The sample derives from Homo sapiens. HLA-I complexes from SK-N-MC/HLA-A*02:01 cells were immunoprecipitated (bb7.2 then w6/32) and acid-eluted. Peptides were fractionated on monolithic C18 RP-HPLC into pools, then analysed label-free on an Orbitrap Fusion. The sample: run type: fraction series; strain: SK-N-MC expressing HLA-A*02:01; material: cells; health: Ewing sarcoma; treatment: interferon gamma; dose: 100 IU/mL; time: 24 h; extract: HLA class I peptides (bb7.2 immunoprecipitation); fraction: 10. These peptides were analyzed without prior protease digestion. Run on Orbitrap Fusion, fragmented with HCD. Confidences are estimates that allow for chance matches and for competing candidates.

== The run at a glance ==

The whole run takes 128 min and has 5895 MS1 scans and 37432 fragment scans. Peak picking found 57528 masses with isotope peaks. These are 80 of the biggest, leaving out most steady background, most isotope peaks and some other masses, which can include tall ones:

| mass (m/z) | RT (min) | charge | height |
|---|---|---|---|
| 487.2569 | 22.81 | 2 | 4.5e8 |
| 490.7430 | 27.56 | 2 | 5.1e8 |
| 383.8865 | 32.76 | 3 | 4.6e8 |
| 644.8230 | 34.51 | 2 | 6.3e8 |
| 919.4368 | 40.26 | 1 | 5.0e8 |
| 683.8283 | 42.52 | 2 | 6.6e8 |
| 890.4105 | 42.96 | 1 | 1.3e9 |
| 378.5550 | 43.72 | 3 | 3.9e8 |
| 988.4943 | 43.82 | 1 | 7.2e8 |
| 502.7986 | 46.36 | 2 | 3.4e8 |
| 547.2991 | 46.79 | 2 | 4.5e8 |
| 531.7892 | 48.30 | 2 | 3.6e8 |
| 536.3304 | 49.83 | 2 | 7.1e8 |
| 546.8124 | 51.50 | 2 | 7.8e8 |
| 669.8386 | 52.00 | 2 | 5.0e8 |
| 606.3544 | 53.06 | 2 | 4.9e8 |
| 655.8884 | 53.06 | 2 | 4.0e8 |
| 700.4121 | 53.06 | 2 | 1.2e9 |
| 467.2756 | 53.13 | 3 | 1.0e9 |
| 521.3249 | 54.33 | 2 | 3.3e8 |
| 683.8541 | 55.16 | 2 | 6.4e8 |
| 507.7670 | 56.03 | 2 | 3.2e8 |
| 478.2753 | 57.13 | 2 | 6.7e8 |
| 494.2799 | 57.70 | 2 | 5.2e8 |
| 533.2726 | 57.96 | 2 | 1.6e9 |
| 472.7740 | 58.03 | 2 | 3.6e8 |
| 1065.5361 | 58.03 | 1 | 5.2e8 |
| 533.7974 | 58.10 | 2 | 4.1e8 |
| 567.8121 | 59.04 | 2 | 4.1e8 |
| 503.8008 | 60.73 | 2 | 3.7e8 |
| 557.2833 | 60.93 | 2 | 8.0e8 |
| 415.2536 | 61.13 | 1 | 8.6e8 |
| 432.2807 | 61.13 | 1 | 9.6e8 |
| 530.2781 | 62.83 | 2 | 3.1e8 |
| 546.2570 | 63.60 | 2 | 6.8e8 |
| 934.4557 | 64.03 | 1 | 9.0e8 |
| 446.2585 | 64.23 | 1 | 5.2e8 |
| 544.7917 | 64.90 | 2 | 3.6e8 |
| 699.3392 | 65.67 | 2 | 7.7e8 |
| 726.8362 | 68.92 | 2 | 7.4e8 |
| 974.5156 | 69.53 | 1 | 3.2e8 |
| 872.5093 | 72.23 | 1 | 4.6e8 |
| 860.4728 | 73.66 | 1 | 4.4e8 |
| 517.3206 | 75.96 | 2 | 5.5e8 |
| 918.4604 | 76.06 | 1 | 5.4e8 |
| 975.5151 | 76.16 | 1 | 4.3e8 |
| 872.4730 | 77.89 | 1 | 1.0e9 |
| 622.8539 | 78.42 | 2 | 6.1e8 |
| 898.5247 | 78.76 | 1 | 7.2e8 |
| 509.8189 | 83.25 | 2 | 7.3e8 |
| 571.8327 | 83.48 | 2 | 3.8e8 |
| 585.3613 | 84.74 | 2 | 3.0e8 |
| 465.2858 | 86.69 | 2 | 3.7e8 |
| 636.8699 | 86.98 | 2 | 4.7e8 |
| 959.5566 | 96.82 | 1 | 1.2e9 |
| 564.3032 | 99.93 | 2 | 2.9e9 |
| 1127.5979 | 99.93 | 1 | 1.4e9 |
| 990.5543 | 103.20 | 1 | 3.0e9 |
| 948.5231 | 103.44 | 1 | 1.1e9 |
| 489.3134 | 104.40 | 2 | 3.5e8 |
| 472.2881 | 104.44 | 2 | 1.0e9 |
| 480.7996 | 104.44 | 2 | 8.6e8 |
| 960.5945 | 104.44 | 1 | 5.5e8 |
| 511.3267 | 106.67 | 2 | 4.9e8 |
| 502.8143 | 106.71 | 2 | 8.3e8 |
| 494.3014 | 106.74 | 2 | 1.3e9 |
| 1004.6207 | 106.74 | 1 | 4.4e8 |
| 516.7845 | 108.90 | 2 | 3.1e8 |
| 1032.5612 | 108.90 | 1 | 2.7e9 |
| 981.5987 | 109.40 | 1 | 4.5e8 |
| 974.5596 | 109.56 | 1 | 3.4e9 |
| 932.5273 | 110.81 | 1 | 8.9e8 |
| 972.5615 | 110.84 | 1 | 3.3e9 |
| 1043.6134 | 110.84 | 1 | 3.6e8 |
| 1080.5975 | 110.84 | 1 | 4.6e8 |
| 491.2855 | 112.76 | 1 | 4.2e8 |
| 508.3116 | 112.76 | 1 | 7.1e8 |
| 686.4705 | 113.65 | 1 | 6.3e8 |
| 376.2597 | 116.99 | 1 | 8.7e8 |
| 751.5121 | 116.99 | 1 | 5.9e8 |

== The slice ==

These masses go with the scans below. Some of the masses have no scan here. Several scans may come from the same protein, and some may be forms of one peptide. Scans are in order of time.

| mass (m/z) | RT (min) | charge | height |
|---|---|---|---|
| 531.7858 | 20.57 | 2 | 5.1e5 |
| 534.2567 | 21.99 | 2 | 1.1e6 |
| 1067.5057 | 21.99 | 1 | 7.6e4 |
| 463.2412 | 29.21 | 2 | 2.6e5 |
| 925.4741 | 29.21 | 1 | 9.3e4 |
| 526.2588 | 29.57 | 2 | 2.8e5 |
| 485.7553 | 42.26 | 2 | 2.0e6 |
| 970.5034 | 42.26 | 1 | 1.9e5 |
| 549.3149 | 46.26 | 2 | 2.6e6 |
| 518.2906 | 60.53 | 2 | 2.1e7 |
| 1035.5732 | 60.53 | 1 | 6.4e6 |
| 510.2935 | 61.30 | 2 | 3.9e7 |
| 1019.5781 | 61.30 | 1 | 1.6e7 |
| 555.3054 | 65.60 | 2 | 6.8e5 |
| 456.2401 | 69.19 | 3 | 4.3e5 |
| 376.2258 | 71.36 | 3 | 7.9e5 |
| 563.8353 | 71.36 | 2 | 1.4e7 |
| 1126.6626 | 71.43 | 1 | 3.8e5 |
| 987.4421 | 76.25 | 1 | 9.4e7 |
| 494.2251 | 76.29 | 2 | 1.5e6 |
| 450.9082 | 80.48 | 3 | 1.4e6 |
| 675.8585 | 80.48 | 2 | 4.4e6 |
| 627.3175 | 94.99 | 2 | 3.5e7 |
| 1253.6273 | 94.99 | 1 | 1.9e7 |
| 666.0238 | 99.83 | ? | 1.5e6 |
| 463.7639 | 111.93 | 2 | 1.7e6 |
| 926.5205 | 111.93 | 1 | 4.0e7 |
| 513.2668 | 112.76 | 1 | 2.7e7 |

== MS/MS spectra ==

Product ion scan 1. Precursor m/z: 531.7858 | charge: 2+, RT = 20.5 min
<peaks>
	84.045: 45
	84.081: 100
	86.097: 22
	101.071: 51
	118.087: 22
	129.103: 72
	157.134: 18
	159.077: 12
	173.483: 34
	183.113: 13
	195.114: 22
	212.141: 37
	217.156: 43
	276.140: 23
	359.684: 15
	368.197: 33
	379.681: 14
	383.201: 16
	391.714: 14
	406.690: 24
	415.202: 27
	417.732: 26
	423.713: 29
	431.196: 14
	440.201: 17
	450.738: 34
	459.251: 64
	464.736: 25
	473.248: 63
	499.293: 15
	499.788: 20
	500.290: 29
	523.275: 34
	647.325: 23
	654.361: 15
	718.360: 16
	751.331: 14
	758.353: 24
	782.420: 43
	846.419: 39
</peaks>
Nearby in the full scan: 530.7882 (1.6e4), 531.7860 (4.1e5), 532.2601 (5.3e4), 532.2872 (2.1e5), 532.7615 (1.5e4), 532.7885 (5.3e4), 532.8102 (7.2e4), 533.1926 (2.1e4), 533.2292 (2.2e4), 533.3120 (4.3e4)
Sequence: KM(+15.99)KQDAQVV (strong, 90%)
Peak identities: 84.045 is immonium Q-NH3, 84.081 is immonium K-NH3, 101.071 is immonium Q, 118.087 is y1, 212.141 is b2-CH4SO, 217.156 is y2, 276.140 is b2, 359.684 is b6 2+, 415.202 is b7-NH3 2+, 423.713 is b7 2+, 464.736 is b8-NH3 2+, 473.248 is b8 2+, 499.788 is p-CH4SO 2+, 523.275 is p-NH3 2+, 647.325 is b5, 654.361 is b6-CH4SO, 718.360 is b6, 782.420 is b7-CH4SO, 846.419 is b7

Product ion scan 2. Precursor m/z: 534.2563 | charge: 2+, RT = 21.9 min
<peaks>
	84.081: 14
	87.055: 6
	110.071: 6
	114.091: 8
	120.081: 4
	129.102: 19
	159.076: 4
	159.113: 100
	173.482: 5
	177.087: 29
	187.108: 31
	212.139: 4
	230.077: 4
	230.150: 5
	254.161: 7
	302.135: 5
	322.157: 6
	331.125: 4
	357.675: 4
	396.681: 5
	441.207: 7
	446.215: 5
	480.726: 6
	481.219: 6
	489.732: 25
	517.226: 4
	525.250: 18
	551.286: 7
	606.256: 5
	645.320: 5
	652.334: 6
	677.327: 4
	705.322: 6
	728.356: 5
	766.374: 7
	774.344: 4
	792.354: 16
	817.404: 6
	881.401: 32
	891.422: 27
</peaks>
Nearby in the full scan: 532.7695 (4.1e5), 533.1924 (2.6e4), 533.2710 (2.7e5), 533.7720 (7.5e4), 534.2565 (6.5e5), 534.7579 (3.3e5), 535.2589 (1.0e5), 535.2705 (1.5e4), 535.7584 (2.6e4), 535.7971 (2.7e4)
Sequence: SVDNTKM(+15.99)VSA (very strong, 99%)
Peak identities: 84.081 is immonium K-NH3, 87.055 is immonium N, 159.076 is y2-H2O, 159.113 is a2, 177.087 is y2, 187.108 is b2, 212.139 is internal TK-H2O, 230.077 is internal DN, 230.150 is internal TK, 302.135 is b3, 331.125 is internal DNT, 396.681 is b7 2+, 441.207 is y8 2+, 446.215 is b8 2+, 480.726 is b9-H2O 2+, 481.219 is b9-NH3 2+, 489.732 is b9 2+, 517.226 is b5, 525.250 is p-H2O 2+, 551.286 is y5, 645.320 is b6, 652.334 is y6, 728.356 is b7-CH4SO, 766.374 is y7, 774.344 is b7-H2O, 792.354 is b7, 817.404 is y8-CH4SO, 881.401 is y8, 891.422 is b8

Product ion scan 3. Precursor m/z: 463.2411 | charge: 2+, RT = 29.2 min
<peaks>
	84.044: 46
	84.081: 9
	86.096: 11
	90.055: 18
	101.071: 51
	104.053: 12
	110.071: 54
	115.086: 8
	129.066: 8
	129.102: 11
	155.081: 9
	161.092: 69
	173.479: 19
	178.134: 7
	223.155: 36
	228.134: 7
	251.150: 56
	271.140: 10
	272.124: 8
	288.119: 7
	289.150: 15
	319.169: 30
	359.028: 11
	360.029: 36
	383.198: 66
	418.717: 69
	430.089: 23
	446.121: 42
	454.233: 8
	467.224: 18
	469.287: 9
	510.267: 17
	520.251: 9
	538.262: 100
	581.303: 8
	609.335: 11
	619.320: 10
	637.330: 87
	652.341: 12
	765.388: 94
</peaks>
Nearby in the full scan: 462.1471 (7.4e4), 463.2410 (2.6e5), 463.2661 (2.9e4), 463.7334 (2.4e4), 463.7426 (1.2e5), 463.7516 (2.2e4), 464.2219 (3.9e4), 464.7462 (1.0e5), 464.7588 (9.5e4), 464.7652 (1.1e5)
Sequence: HLSEAVQAA (very strong, 99%)
Peak identities: 84.044 is immonium E-H2O, 86.096 is immonium L/I, 90.055 is y1, 101.071 is immonium Q, 110.071 is immonium H, 161.092 is y2, 223.155 is a2, 228.134 is internal VQ, 251.150 is b2, 271.140 is y3-H2O, 272.124 is y3-NH3, 288.119 is internal SEA, 289.150 is y3, 319.169 is b6 2+, 383.198 is b7 2+, 418.717 is b8 2+, 454.233 is p-H2O 2+, 467.224 is b4, 510.267 is a5, 520.251 is b5-H2O, 538.262 is b5, 609.335 is a6, 619.320 is b6-H2O, 637.330 is b6, 765.388 is b7

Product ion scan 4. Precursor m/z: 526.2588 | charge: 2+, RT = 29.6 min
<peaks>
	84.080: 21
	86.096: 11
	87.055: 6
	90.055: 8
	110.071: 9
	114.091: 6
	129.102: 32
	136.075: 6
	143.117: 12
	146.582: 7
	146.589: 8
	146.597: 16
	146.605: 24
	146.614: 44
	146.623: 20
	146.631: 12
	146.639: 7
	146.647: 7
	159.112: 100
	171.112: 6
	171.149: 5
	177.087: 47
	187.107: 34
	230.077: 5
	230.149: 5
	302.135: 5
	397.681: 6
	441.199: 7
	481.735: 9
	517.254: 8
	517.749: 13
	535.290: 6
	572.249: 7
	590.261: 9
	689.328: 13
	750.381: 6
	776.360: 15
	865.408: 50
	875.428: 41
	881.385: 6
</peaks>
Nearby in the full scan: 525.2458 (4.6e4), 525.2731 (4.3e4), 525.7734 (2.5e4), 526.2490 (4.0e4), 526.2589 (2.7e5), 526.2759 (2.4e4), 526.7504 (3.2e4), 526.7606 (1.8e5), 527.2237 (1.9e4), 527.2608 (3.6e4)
Relative to scan 2, this peptide measures about 16.00 Da lighter. The peaks in common include scan 2's b2, b3 and y2. Moved by the same mass, divided by the ion's charge: that scan's b7 to 776.360, b8 to 875.428, b9 2+ to 481.735, y5 to 535.290, y7 to 750.381.
Sequence: SVDNTKMVSA (very strong, 99%)
Peak identities: 84.080 is immonium K-NH3, 87.055 is immonium N, 90.055 is y1, 159.112 is a2, 177.087 is y2, 187.107 is b2, 230.077 is internal DN, 230.149 is internal TK, 302.135 is b3, 481.735 is b9 2+, 517.254 is p-H2O 2+, 517.749 is p-NH3 2+, 535.290 is y5, 750.381 is y7, 776.360 is b7, 865.408 is y8, 875.428 is b8

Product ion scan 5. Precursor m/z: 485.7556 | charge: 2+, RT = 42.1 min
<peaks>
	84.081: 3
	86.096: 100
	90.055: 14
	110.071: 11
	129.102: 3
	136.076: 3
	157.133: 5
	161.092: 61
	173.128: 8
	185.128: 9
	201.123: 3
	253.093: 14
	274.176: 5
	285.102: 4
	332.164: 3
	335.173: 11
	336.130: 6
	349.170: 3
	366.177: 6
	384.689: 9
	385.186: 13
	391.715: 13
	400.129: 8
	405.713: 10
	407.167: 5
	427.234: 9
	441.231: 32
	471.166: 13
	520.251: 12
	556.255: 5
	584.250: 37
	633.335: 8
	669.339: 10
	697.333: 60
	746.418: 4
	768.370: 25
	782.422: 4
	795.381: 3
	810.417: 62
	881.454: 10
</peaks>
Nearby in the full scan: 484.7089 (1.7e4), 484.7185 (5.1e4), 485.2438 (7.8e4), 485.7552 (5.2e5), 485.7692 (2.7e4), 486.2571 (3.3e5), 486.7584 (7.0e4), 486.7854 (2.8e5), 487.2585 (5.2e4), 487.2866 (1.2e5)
Sequence: IAM(+15.99)HDIIAA (very strong, 99%)
Peak identities: 86.096 is immonium L/I, 90.055 is y1, 110.071 is immonium H, 157.133 is a2, 161.092 is y2, 185.128 is b2, 253.093 is internal HD, 274.176 is y3, 285.102 is internal M(+15.99)H, 332.164 is b3, 349.170 is b6 2+, 366.177 is internal HDI, 384.689 is y7-H2O 2+, 400.129 is internal M(+15.99)HD, 405.713 is b7 2+, 441.231 is b8 2+, 471.166 is internal AM(+15.99)HD, 520.251 is b5-CH4SO, 556.255 is a5, 584.250 is b5, 633.335 is b6-CH4SO, 669.339 is a6, 697.333 is b6, 746.418 is b7-CH4SO, 768.370 is y7-H2O, 782.422 is a7, 810.417 is b7, 881.454 is b8

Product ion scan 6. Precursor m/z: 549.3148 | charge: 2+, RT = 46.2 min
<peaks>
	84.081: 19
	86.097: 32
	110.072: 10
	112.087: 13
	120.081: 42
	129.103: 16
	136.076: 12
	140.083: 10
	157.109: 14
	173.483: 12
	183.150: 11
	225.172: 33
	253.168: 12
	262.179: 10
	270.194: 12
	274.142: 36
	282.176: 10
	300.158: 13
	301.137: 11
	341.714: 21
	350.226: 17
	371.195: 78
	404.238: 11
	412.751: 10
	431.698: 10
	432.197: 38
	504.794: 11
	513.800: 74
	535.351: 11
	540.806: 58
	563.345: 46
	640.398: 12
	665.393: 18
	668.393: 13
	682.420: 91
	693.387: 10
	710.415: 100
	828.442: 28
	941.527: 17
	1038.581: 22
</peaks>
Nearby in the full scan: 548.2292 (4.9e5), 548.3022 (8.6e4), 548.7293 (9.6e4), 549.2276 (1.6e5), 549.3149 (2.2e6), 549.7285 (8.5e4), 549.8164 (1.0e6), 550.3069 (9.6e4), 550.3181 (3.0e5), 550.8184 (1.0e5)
Sequence: RLPRGFPPSA (very strong, 99%)
Peak identities: 86.097 is immonium L/I, 112.087 is immonium R-NH3, 120.081 is immonium F, 253.168 is b2-NH3, 270.194 is b2, 274.142 is y3, 282.176 is b5-NH3 2+, 371.195 is y4, 404.238 is b7-NH3 2+, 412.751 is b7 2+, 504.794 is b9 2+, 540.806 is p-NH3 2+, 563.345 is b5-NH3, 710.415 is b6-NH3, 828.442 is y8, 941.527 is y9

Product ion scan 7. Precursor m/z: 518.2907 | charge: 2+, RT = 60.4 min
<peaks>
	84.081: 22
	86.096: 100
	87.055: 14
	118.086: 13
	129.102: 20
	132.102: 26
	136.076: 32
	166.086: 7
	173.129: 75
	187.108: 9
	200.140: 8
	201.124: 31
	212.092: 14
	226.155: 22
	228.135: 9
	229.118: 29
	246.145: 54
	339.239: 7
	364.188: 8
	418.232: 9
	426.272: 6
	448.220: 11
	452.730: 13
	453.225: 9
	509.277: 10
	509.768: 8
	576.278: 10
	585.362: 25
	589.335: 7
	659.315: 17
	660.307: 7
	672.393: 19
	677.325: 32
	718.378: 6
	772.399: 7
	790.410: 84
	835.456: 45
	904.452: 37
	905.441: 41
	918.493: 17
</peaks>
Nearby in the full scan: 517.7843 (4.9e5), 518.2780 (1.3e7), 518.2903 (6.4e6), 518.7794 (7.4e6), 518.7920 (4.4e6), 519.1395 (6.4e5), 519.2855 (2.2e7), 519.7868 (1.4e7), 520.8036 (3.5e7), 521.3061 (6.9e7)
Sequence: SLYSPKIEV (very strong, 99%)
Peak identities: 84.081 is immonium K-NH3, 86.096 is immonium L/I, 118.086 is y1, 136.076 is immonium Y, 173.129 is a2, 201.124 is b2, 226.155 is internal PK, 229.118 is y2-H2O, 339.239 is internal PKI, 364.188 is b3, 418.232 is y7 2+, 426.272 is internal SPKI, 585.362 is y5, 672.393 is y6, 835.456 is y7, 918.493 is b8

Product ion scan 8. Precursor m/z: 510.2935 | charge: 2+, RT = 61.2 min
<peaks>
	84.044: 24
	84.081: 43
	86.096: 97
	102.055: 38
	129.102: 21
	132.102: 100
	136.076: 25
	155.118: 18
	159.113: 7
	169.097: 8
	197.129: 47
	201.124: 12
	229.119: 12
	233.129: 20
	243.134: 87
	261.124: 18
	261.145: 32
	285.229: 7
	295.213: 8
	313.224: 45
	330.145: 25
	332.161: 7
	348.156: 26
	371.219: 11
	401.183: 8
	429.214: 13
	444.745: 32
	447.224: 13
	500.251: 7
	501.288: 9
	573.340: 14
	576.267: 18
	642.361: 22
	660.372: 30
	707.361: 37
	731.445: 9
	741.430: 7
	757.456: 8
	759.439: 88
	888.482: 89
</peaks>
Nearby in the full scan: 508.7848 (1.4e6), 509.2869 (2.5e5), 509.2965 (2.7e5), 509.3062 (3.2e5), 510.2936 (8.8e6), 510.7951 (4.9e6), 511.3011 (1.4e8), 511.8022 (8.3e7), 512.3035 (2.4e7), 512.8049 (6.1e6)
Sequence: KIAPYSVEI (very strong, 99%)
Peak identities: 84.044 is immonium E-H2O, 84.081 is immonium K-NH3, 86.096 is immonium L/I, 102.055 is immonium E, 132.102 is y1, 136.076 is immonium Y, 169.097 is internal AP, 197.129 is b4-NH3 2+, 201.124 is internal VE-CO, 229.119 is internal VE, 233.129 is internal PY-CO, 243.134 is y2-H2O, 261.124 is internal PY, 261.145 is y2, 285.229 is a3, 295.213 is b3-H2O, 313.224 is b3, 330.145 is internal PYS-H2O, 332.161 is internal APY, 348.156 is internal PYS, 371.219 is b7-H2O 2+, 444.745 is b8 2+, 447.224 is internal PYSV, 501.288 is p-H2O 2+, 573.340 is b5, 576.267 is internal PYSVE, 642.361 is b6-H2O, 660.372 is b6, 707.361 is y6, 731.445 is a7, 741.430 is b7-H2O, 759.439 is b7, 888.482 is b8

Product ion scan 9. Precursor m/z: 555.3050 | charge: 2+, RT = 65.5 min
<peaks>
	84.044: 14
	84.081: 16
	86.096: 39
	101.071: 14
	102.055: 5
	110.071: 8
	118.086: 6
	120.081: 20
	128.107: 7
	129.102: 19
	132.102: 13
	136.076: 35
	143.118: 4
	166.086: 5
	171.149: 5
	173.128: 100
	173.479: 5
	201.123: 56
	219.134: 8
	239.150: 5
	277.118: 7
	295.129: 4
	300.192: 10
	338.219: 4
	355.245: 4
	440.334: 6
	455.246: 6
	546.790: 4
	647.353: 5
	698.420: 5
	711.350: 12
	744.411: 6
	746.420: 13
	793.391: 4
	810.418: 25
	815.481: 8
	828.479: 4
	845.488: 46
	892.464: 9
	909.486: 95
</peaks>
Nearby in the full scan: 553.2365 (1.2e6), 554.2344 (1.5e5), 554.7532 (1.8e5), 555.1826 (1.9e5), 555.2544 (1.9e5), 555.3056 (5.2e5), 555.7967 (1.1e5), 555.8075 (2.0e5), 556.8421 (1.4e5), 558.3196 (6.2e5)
Sequence: TVVVRIM(+15.99)EF (very strong, 99%)
Peak identities: 84.044 is immonium E-H2O, 86.096 is immonium L/I, 102.055 is immonium E, 120.081 is immonium F, 166.086 is y1, 173.128 is a2, 201.123 is b2, 277.118 is y2-H2O, 295.129 is y2, 300.192 is b3, 355.245 is internal VVR, 455.246 is y7 2+, 546.790 is p-NH3 2+, 647.353 is y5-CH4SO, 711.350 is y5, 746.420 is y6-CH4SO, 793.391 is y6-NH3, 810.418 is y6, 815.481 is b7, 845.488 is y7-CH4SO, 892.464 is y7-NH3, 909.486 is y7

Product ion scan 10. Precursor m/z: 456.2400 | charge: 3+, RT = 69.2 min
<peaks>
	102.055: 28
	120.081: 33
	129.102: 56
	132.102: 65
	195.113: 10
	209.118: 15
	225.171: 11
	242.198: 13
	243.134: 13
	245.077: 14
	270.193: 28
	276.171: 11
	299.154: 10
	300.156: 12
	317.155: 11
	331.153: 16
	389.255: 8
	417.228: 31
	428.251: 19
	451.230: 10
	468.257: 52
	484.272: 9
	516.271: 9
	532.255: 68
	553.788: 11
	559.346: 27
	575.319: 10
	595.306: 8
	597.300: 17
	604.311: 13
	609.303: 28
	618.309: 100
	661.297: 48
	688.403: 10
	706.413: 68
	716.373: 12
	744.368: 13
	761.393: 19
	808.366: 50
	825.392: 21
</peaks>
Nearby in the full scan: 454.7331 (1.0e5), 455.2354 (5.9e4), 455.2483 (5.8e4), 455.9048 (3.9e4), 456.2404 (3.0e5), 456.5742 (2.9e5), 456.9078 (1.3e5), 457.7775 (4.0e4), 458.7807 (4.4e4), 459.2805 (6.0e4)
Sequence: RLM(+15.99)DEFKIGEL (very strong, 99%)
Peak identities: 102.055 is immonium E, 120.081 is immonium F, 132.102 is y1, 209.118 is b3 2+, 242.198 is a2, 243.134 is y2-H2O, 245.077 is internal DE, 270.193 is b2, 276.171 is internal FK, 300.156 is y3-H2O, 331.153 is b5 2+, 389.255 is internal FKI, 417.228 is b3, 428.251 is internal KIGE, 468.257 is b4-CH4SO, 516.271 is b8-H2O 2+, 532.255 is b4, 553.788 is b9 2+, 559.346 is y5, 597.300 is b5-CH4SO, 609.303 is b10-H2O 2+, 618.309 is b10 2+, 661.297 is b5, 688.403 is y6-H2O, 706.413 is y6, 744.368 is b6-CH4SO, 808.366 is b6

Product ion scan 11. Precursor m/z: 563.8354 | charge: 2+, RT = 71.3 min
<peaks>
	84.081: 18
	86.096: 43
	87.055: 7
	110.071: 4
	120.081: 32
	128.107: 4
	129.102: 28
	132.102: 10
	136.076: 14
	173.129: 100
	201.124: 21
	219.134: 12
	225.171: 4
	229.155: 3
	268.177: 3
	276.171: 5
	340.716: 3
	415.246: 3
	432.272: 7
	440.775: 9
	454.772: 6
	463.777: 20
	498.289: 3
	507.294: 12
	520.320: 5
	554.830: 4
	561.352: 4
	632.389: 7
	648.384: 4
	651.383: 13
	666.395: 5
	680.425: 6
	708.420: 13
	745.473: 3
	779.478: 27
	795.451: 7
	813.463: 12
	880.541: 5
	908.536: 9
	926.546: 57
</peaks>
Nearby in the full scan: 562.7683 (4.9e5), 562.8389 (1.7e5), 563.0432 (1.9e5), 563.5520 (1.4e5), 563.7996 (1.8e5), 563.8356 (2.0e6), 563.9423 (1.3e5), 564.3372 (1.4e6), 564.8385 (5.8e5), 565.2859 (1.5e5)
Sequence: SLFKRLYSL (very strong, 99%)
Peak identities: 84.081 is immonium K-NH3, 86.096 is immonium L/I, 120.081 is immonium F, 132.102 is y1, 136.076 is immonium Y, 173.129 is a2, 201.124 is b2, 219.134 is y2, 276.171 is internal FK, 432.272 is internal FKR, 454.772 is b7 2+, 463.777 is y7 2+, 498.289 is b8 2+, 520.320 is y8 2+, 554.830 is p-H2O 2+, 561.352 is internal KRLY, 632.389 is b5, 651.383 is y5, 745.473 is b6, 779.478 is y6, 880.541 is a7, 908.536 is b7, 926.546 is y7

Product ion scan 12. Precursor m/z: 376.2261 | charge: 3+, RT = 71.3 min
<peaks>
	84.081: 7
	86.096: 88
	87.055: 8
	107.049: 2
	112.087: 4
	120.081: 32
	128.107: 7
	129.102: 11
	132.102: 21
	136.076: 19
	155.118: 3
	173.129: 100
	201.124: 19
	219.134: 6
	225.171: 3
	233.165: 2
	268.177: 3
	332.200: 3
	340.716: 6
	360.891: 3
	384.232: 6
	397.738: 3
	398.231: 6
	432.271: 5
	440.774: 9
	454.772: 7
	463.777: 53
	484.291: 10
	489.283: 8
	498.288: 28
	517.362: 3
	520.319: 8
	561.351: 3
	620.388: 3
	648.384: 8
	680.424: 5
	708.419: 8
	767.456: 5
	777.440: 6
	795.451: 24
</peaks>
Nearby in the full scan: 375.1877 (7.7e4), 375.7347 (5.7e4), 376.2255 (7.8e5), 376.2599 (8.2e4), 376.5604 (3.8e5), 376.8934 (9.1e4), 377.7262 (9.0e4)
Same neutral mass as scan 11, in a different charge state and at about the same time. Shared peaks include that scan's b2, b7 2+, b8 2+, y1, y2, y7 2+ and y8 2+.
Sequence: SLFKRLYSL (strong, 95%)
Peak identities: 84.081 is immonium K-NH3, 86.096 is immonium L/I, 112.087 is immonium R-NH3, 120.081 is immonium F, 132.102 is y1, 136.076 is immonium Y, 173.129 is a2, 201.124 is b2, 219.134 is y2, 432.271 is internal FKR, 454.772 is b7 2+, 463.777 is y7 2+, 489.283 is b8-H2O 2+, 498.288 is b8 2+, 520.319 is y8 2+, 561.351 is internal KRLY

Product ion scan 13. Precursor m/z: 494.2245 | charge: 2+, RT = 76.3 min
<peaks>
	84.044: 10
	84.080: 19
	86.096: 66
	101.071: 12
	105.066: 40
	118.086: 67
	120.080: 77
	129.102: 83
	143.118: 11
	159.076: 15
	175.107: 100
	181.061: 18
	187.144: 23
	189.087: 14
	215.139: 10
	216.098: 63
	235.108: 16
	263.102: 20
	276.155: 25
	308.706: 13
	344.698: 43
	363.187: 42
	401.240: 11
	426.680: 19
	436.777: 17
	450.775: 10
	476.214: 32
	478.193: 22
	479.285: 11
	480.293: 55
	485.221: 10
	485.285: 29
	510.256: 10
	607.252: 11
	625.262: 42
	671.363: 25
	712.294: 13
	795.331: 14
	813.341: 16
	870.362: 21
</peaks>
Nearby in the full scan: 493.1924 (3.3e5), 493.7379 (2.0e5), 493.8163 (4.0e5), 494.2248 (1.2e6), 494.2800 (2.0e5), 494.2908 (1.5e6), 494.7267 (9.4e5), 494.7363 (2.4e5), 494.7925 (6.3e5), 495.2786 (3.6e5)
Sequence: SQFDFSTGV (very strong, 99%)
Peak identities: 84.044 is immonium Q-NH3, 101.071 is immonium Q, 118.086 is y1, 120.080 is immonium F, 159.076 is internal TG, 175.107 is y2, 189.087 is internal ST, 216.098 is b2, 235.108 is internal FS, 263.102 is internal FD, 276.155 is y3, 363.187 is y4, 478.193 is b4, 485.221 is p-H2O 2+, 510.256 is y5, 607.252 is b5-H2O, 625.262 is b5, 712.294 is b6, 795.331 is b7-H2O, 813.341 is b7, 870.362 is b8

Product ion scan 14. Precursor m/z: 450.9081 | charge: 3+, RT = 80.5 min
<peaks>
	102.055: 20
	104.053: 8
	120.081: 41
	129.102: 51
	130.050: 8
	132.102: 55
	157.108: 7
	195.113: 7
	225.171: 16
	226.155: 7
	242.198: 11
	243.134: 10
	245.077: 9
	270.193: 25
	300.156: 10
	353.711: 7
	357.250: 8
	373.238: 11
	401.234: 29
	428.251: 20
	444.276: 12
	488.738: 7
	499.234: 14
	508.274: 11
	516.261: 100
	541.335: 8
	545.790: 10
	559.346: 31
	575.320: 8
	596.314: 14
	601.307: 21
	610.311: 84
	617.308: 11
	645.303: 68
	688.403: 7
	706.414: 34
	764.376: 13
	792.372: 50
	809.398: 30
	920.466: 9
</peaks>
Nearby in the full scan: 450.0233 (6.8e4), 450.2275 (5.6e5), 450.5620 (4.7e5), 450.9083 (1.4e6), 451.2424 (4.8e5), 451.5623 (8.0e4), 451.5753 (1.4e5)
Against scan 10, this peptide measures about 16.00 Da lighter. Recurring here: that scan's b2, y1, y5 and y6. Moved by the same mass, divided by the ion's charge: scan 10's b3 to 401.234, b4 to 516.261, b5 to 645.303, b6 to 792.372, b9 2+ to 545.790.
Sequence: RLMDEFKIGEL (very strong, 99%)
Peak identities: 102.055 is immonium E, 104.053 is immonium M, 120.081 is immonium F, 132.102 is y1, 242.198 is a2, 243.134 is y2-H2O, 245.077 is internal DE, 270.193 is b2, 300.156 is y3-H2O, 353.711 is y6 2+, 373.238 is a3, 401.234 is b3, 428.251 is internal KIGE, 499.234 is b4-NH3, 508.274 is b8-H2O 2+, 516.261 is b4, 541.335 is y5-H2O, 545.790 is b9 2+, 559.346 is y5, 601.307 is b10-H2O 2+, 610.311 is b10 2+, 617.308 is a5, 645.303 is b5, 688.403 is y6-H2O, 706.414 is y6, 764.376 is a6, 792.372 is b6, 920.466 is b7

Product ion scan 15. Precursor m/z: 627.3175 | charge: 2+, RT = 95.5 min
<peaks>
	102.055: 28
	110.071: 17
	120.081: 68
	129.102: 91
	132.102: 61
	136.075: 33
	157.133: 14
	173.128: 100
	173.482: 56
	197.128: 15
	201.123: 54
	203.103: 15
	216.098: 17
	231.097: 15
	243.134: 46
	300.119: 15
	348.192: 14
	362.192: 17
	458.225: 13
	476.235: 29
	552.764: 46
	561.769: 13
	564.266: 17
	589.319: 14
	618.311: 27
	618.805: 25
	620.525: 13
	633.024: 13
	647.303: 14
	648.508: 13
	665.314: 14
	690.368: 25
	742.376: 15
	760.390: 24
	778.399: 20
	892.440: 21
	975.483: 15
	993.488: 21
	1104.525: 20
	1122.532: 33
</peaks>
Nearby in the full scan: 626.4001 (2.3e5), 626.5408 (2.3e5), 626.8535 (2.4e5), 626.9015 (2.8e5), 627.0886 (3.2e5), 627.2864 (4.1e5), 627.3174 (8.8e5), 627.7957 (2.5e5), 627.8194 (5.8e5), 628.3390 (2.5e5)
Sequence: SLFSETINTEL (very strong, 99%)
Peak identities: 102.055 is immonium E, 120.081 is immonium F, 132.102 is y1, 173.128 is a2, 201.123 is b2, 203.103 is internal ET-CO, 216.098 is internal NT, 231.097 is internal ET, 243.134 is y2-H2O, 348.192 is b3, 362.192 is y3, 458.225 is y4-H2O, 476.235 is y4, 564.266 is b5, 589.319 is y5, 618.311 is p-H2O 2+, 618.805 is p-NH3 2+, 647.303 is b6-H2O, 665.314 is b6, 690.368 is y6, 760.390 is b7-H2O, 778.399 is b7, 892.440 is b8, 975.483 is b9-H2O, 993.488 is b9, 1104.525 is b10-H2O, 1122.532 is b10

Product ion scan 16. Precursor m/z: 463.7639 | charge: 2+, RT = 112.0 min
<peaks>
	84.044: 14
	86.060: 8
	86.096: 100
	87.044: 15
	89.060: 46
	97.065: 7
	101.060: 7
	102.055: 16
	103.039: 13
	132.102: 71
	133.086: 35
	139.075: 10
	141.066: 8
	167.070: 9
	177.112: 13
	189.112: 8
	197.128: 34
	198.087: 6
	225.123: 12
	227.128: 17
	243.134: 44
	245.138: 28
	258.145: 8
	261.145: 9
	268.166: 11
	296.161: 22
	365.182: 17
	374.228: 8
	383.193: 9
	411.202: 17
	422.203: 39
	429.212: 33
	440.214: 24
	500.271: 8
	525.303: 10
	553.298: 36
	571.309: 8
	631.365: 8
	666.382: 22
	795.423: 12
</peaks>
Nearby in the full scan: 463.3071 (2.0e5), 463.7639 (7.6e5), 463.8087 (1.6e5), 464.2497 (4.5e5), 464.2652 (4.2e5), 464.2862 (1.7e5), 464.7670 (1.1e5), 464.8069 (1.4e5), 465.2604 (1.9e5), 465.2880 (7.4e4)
Sequence: (-17.03)-QLASGLLEL (very strong, 99%)
Peak identities: 84.044 is a1, 86.096 is immonium L/I, 102.055 is immonium E, 132.102 is y1, 197.128 is a2, 225.123 is b2, 243.134 is y2-H2O, 258.145 is internal SGL, 261.145 is y2, 268.166 is a3, 296.161 is b3, 365.182 is b4-H2O, 374.228 is y3, 383.193 is b4, 422.203 is b5-H2O, 440.214 is b5, 525.303 is a6, 553.298 is b6, 631.365 is y6, 666.382 is b7, 795.423 is b8

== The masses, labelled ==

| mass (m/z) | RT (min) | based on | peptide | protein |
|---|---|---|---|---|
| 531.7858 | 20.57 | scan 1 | KM(+15.99)KQDAQVV | PRKDC |
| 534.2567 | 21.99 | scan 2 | SVDNTKM(+15.99)VSA | PRKDC |
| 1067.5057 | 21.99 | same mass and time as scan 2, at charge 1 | SVDNTKM(+15.99)VSA | PRKDC |
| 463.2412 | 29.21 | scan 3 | HLSEAVQAA | PRKDC |
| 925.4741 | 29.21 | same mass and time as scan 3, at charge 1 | HLSEAVQAA | PRKDC |
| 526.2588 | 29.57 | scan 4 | SVDNTKMVSA | PRKDC |
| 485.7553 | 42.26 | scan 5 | IAM(+15.99)HDIIAA | PRKDC |
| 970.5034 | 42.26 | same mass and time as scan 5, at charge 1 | IAM(+15.99)HDIIAA | PRKDC |
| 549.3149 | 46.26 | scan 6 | RLPRGFPPSA | PRKDC |
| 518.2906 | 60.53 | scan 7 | SLYSPKIEV | PRKDC |
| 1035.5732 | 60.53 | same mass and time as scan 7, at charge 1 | SLYSPKIEV | PRKDC |
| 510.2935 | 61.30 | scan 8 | KIAPYSVEI | PRKDC |
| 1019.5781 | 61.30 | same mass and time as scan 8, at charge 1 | KIAPYSVEI | PRKDC |
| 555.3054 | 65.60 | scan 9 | TVVVRIM(+15.99)EF | PRKDC |
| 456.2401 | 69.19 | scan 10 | RLM(+15.99)DEFKIGEL | PRKDC |
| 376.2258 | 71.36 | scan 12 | SLFKRLYSL | PRKDC |
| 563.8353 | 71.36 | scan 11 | SLFKRLYSL | PRKDC |
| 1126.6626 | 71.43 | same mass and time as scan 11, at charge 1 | SLFKRLYSL | PRKDC |
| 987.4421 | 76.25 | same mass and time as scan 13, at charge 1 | SQFDFSTGV | PRKDC |
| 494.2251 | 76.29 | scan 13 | SQFDFSTGV | PRKDC |
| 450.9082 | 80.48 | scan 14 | RLMDEFKIGEL | PRKDC |
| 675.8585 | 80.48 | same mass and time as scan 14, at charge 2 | RLMDEFKIGEL | PRKDC |
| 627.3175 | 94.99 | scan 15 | SLFSETINTEL | PRKDC |
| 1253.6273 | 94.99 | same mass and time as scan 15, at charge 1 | SLFSETINTEL | PRKDC |
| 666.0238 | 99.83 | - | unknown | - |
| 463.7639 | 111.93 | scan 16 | (-17.03)-QLASGLLEL | PRKDC |
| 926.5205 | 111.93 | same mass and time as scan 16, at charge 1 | (-17.03)-QLASGLLEL | PRKDC |
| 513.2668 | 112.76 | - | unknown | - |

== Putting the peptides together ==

- Scans 1, 2, 3, 4, 5, 6, 7, 8, 9, 10, 11, 12, 13, 14, 15 and 16: 13 peptides of DNA-dependent protein kinase catalytic subunit (PRKDC, P78527). These scans cover residues 99-107, 142-152, 1058-1066, 1152-1161, 1301-1309, 1336-1344, 1509-1517, 1561-1571, 1586-1595, 2041-2049, 2544-2552, 2762-2770 and 3384-3392 of its 4128 residues.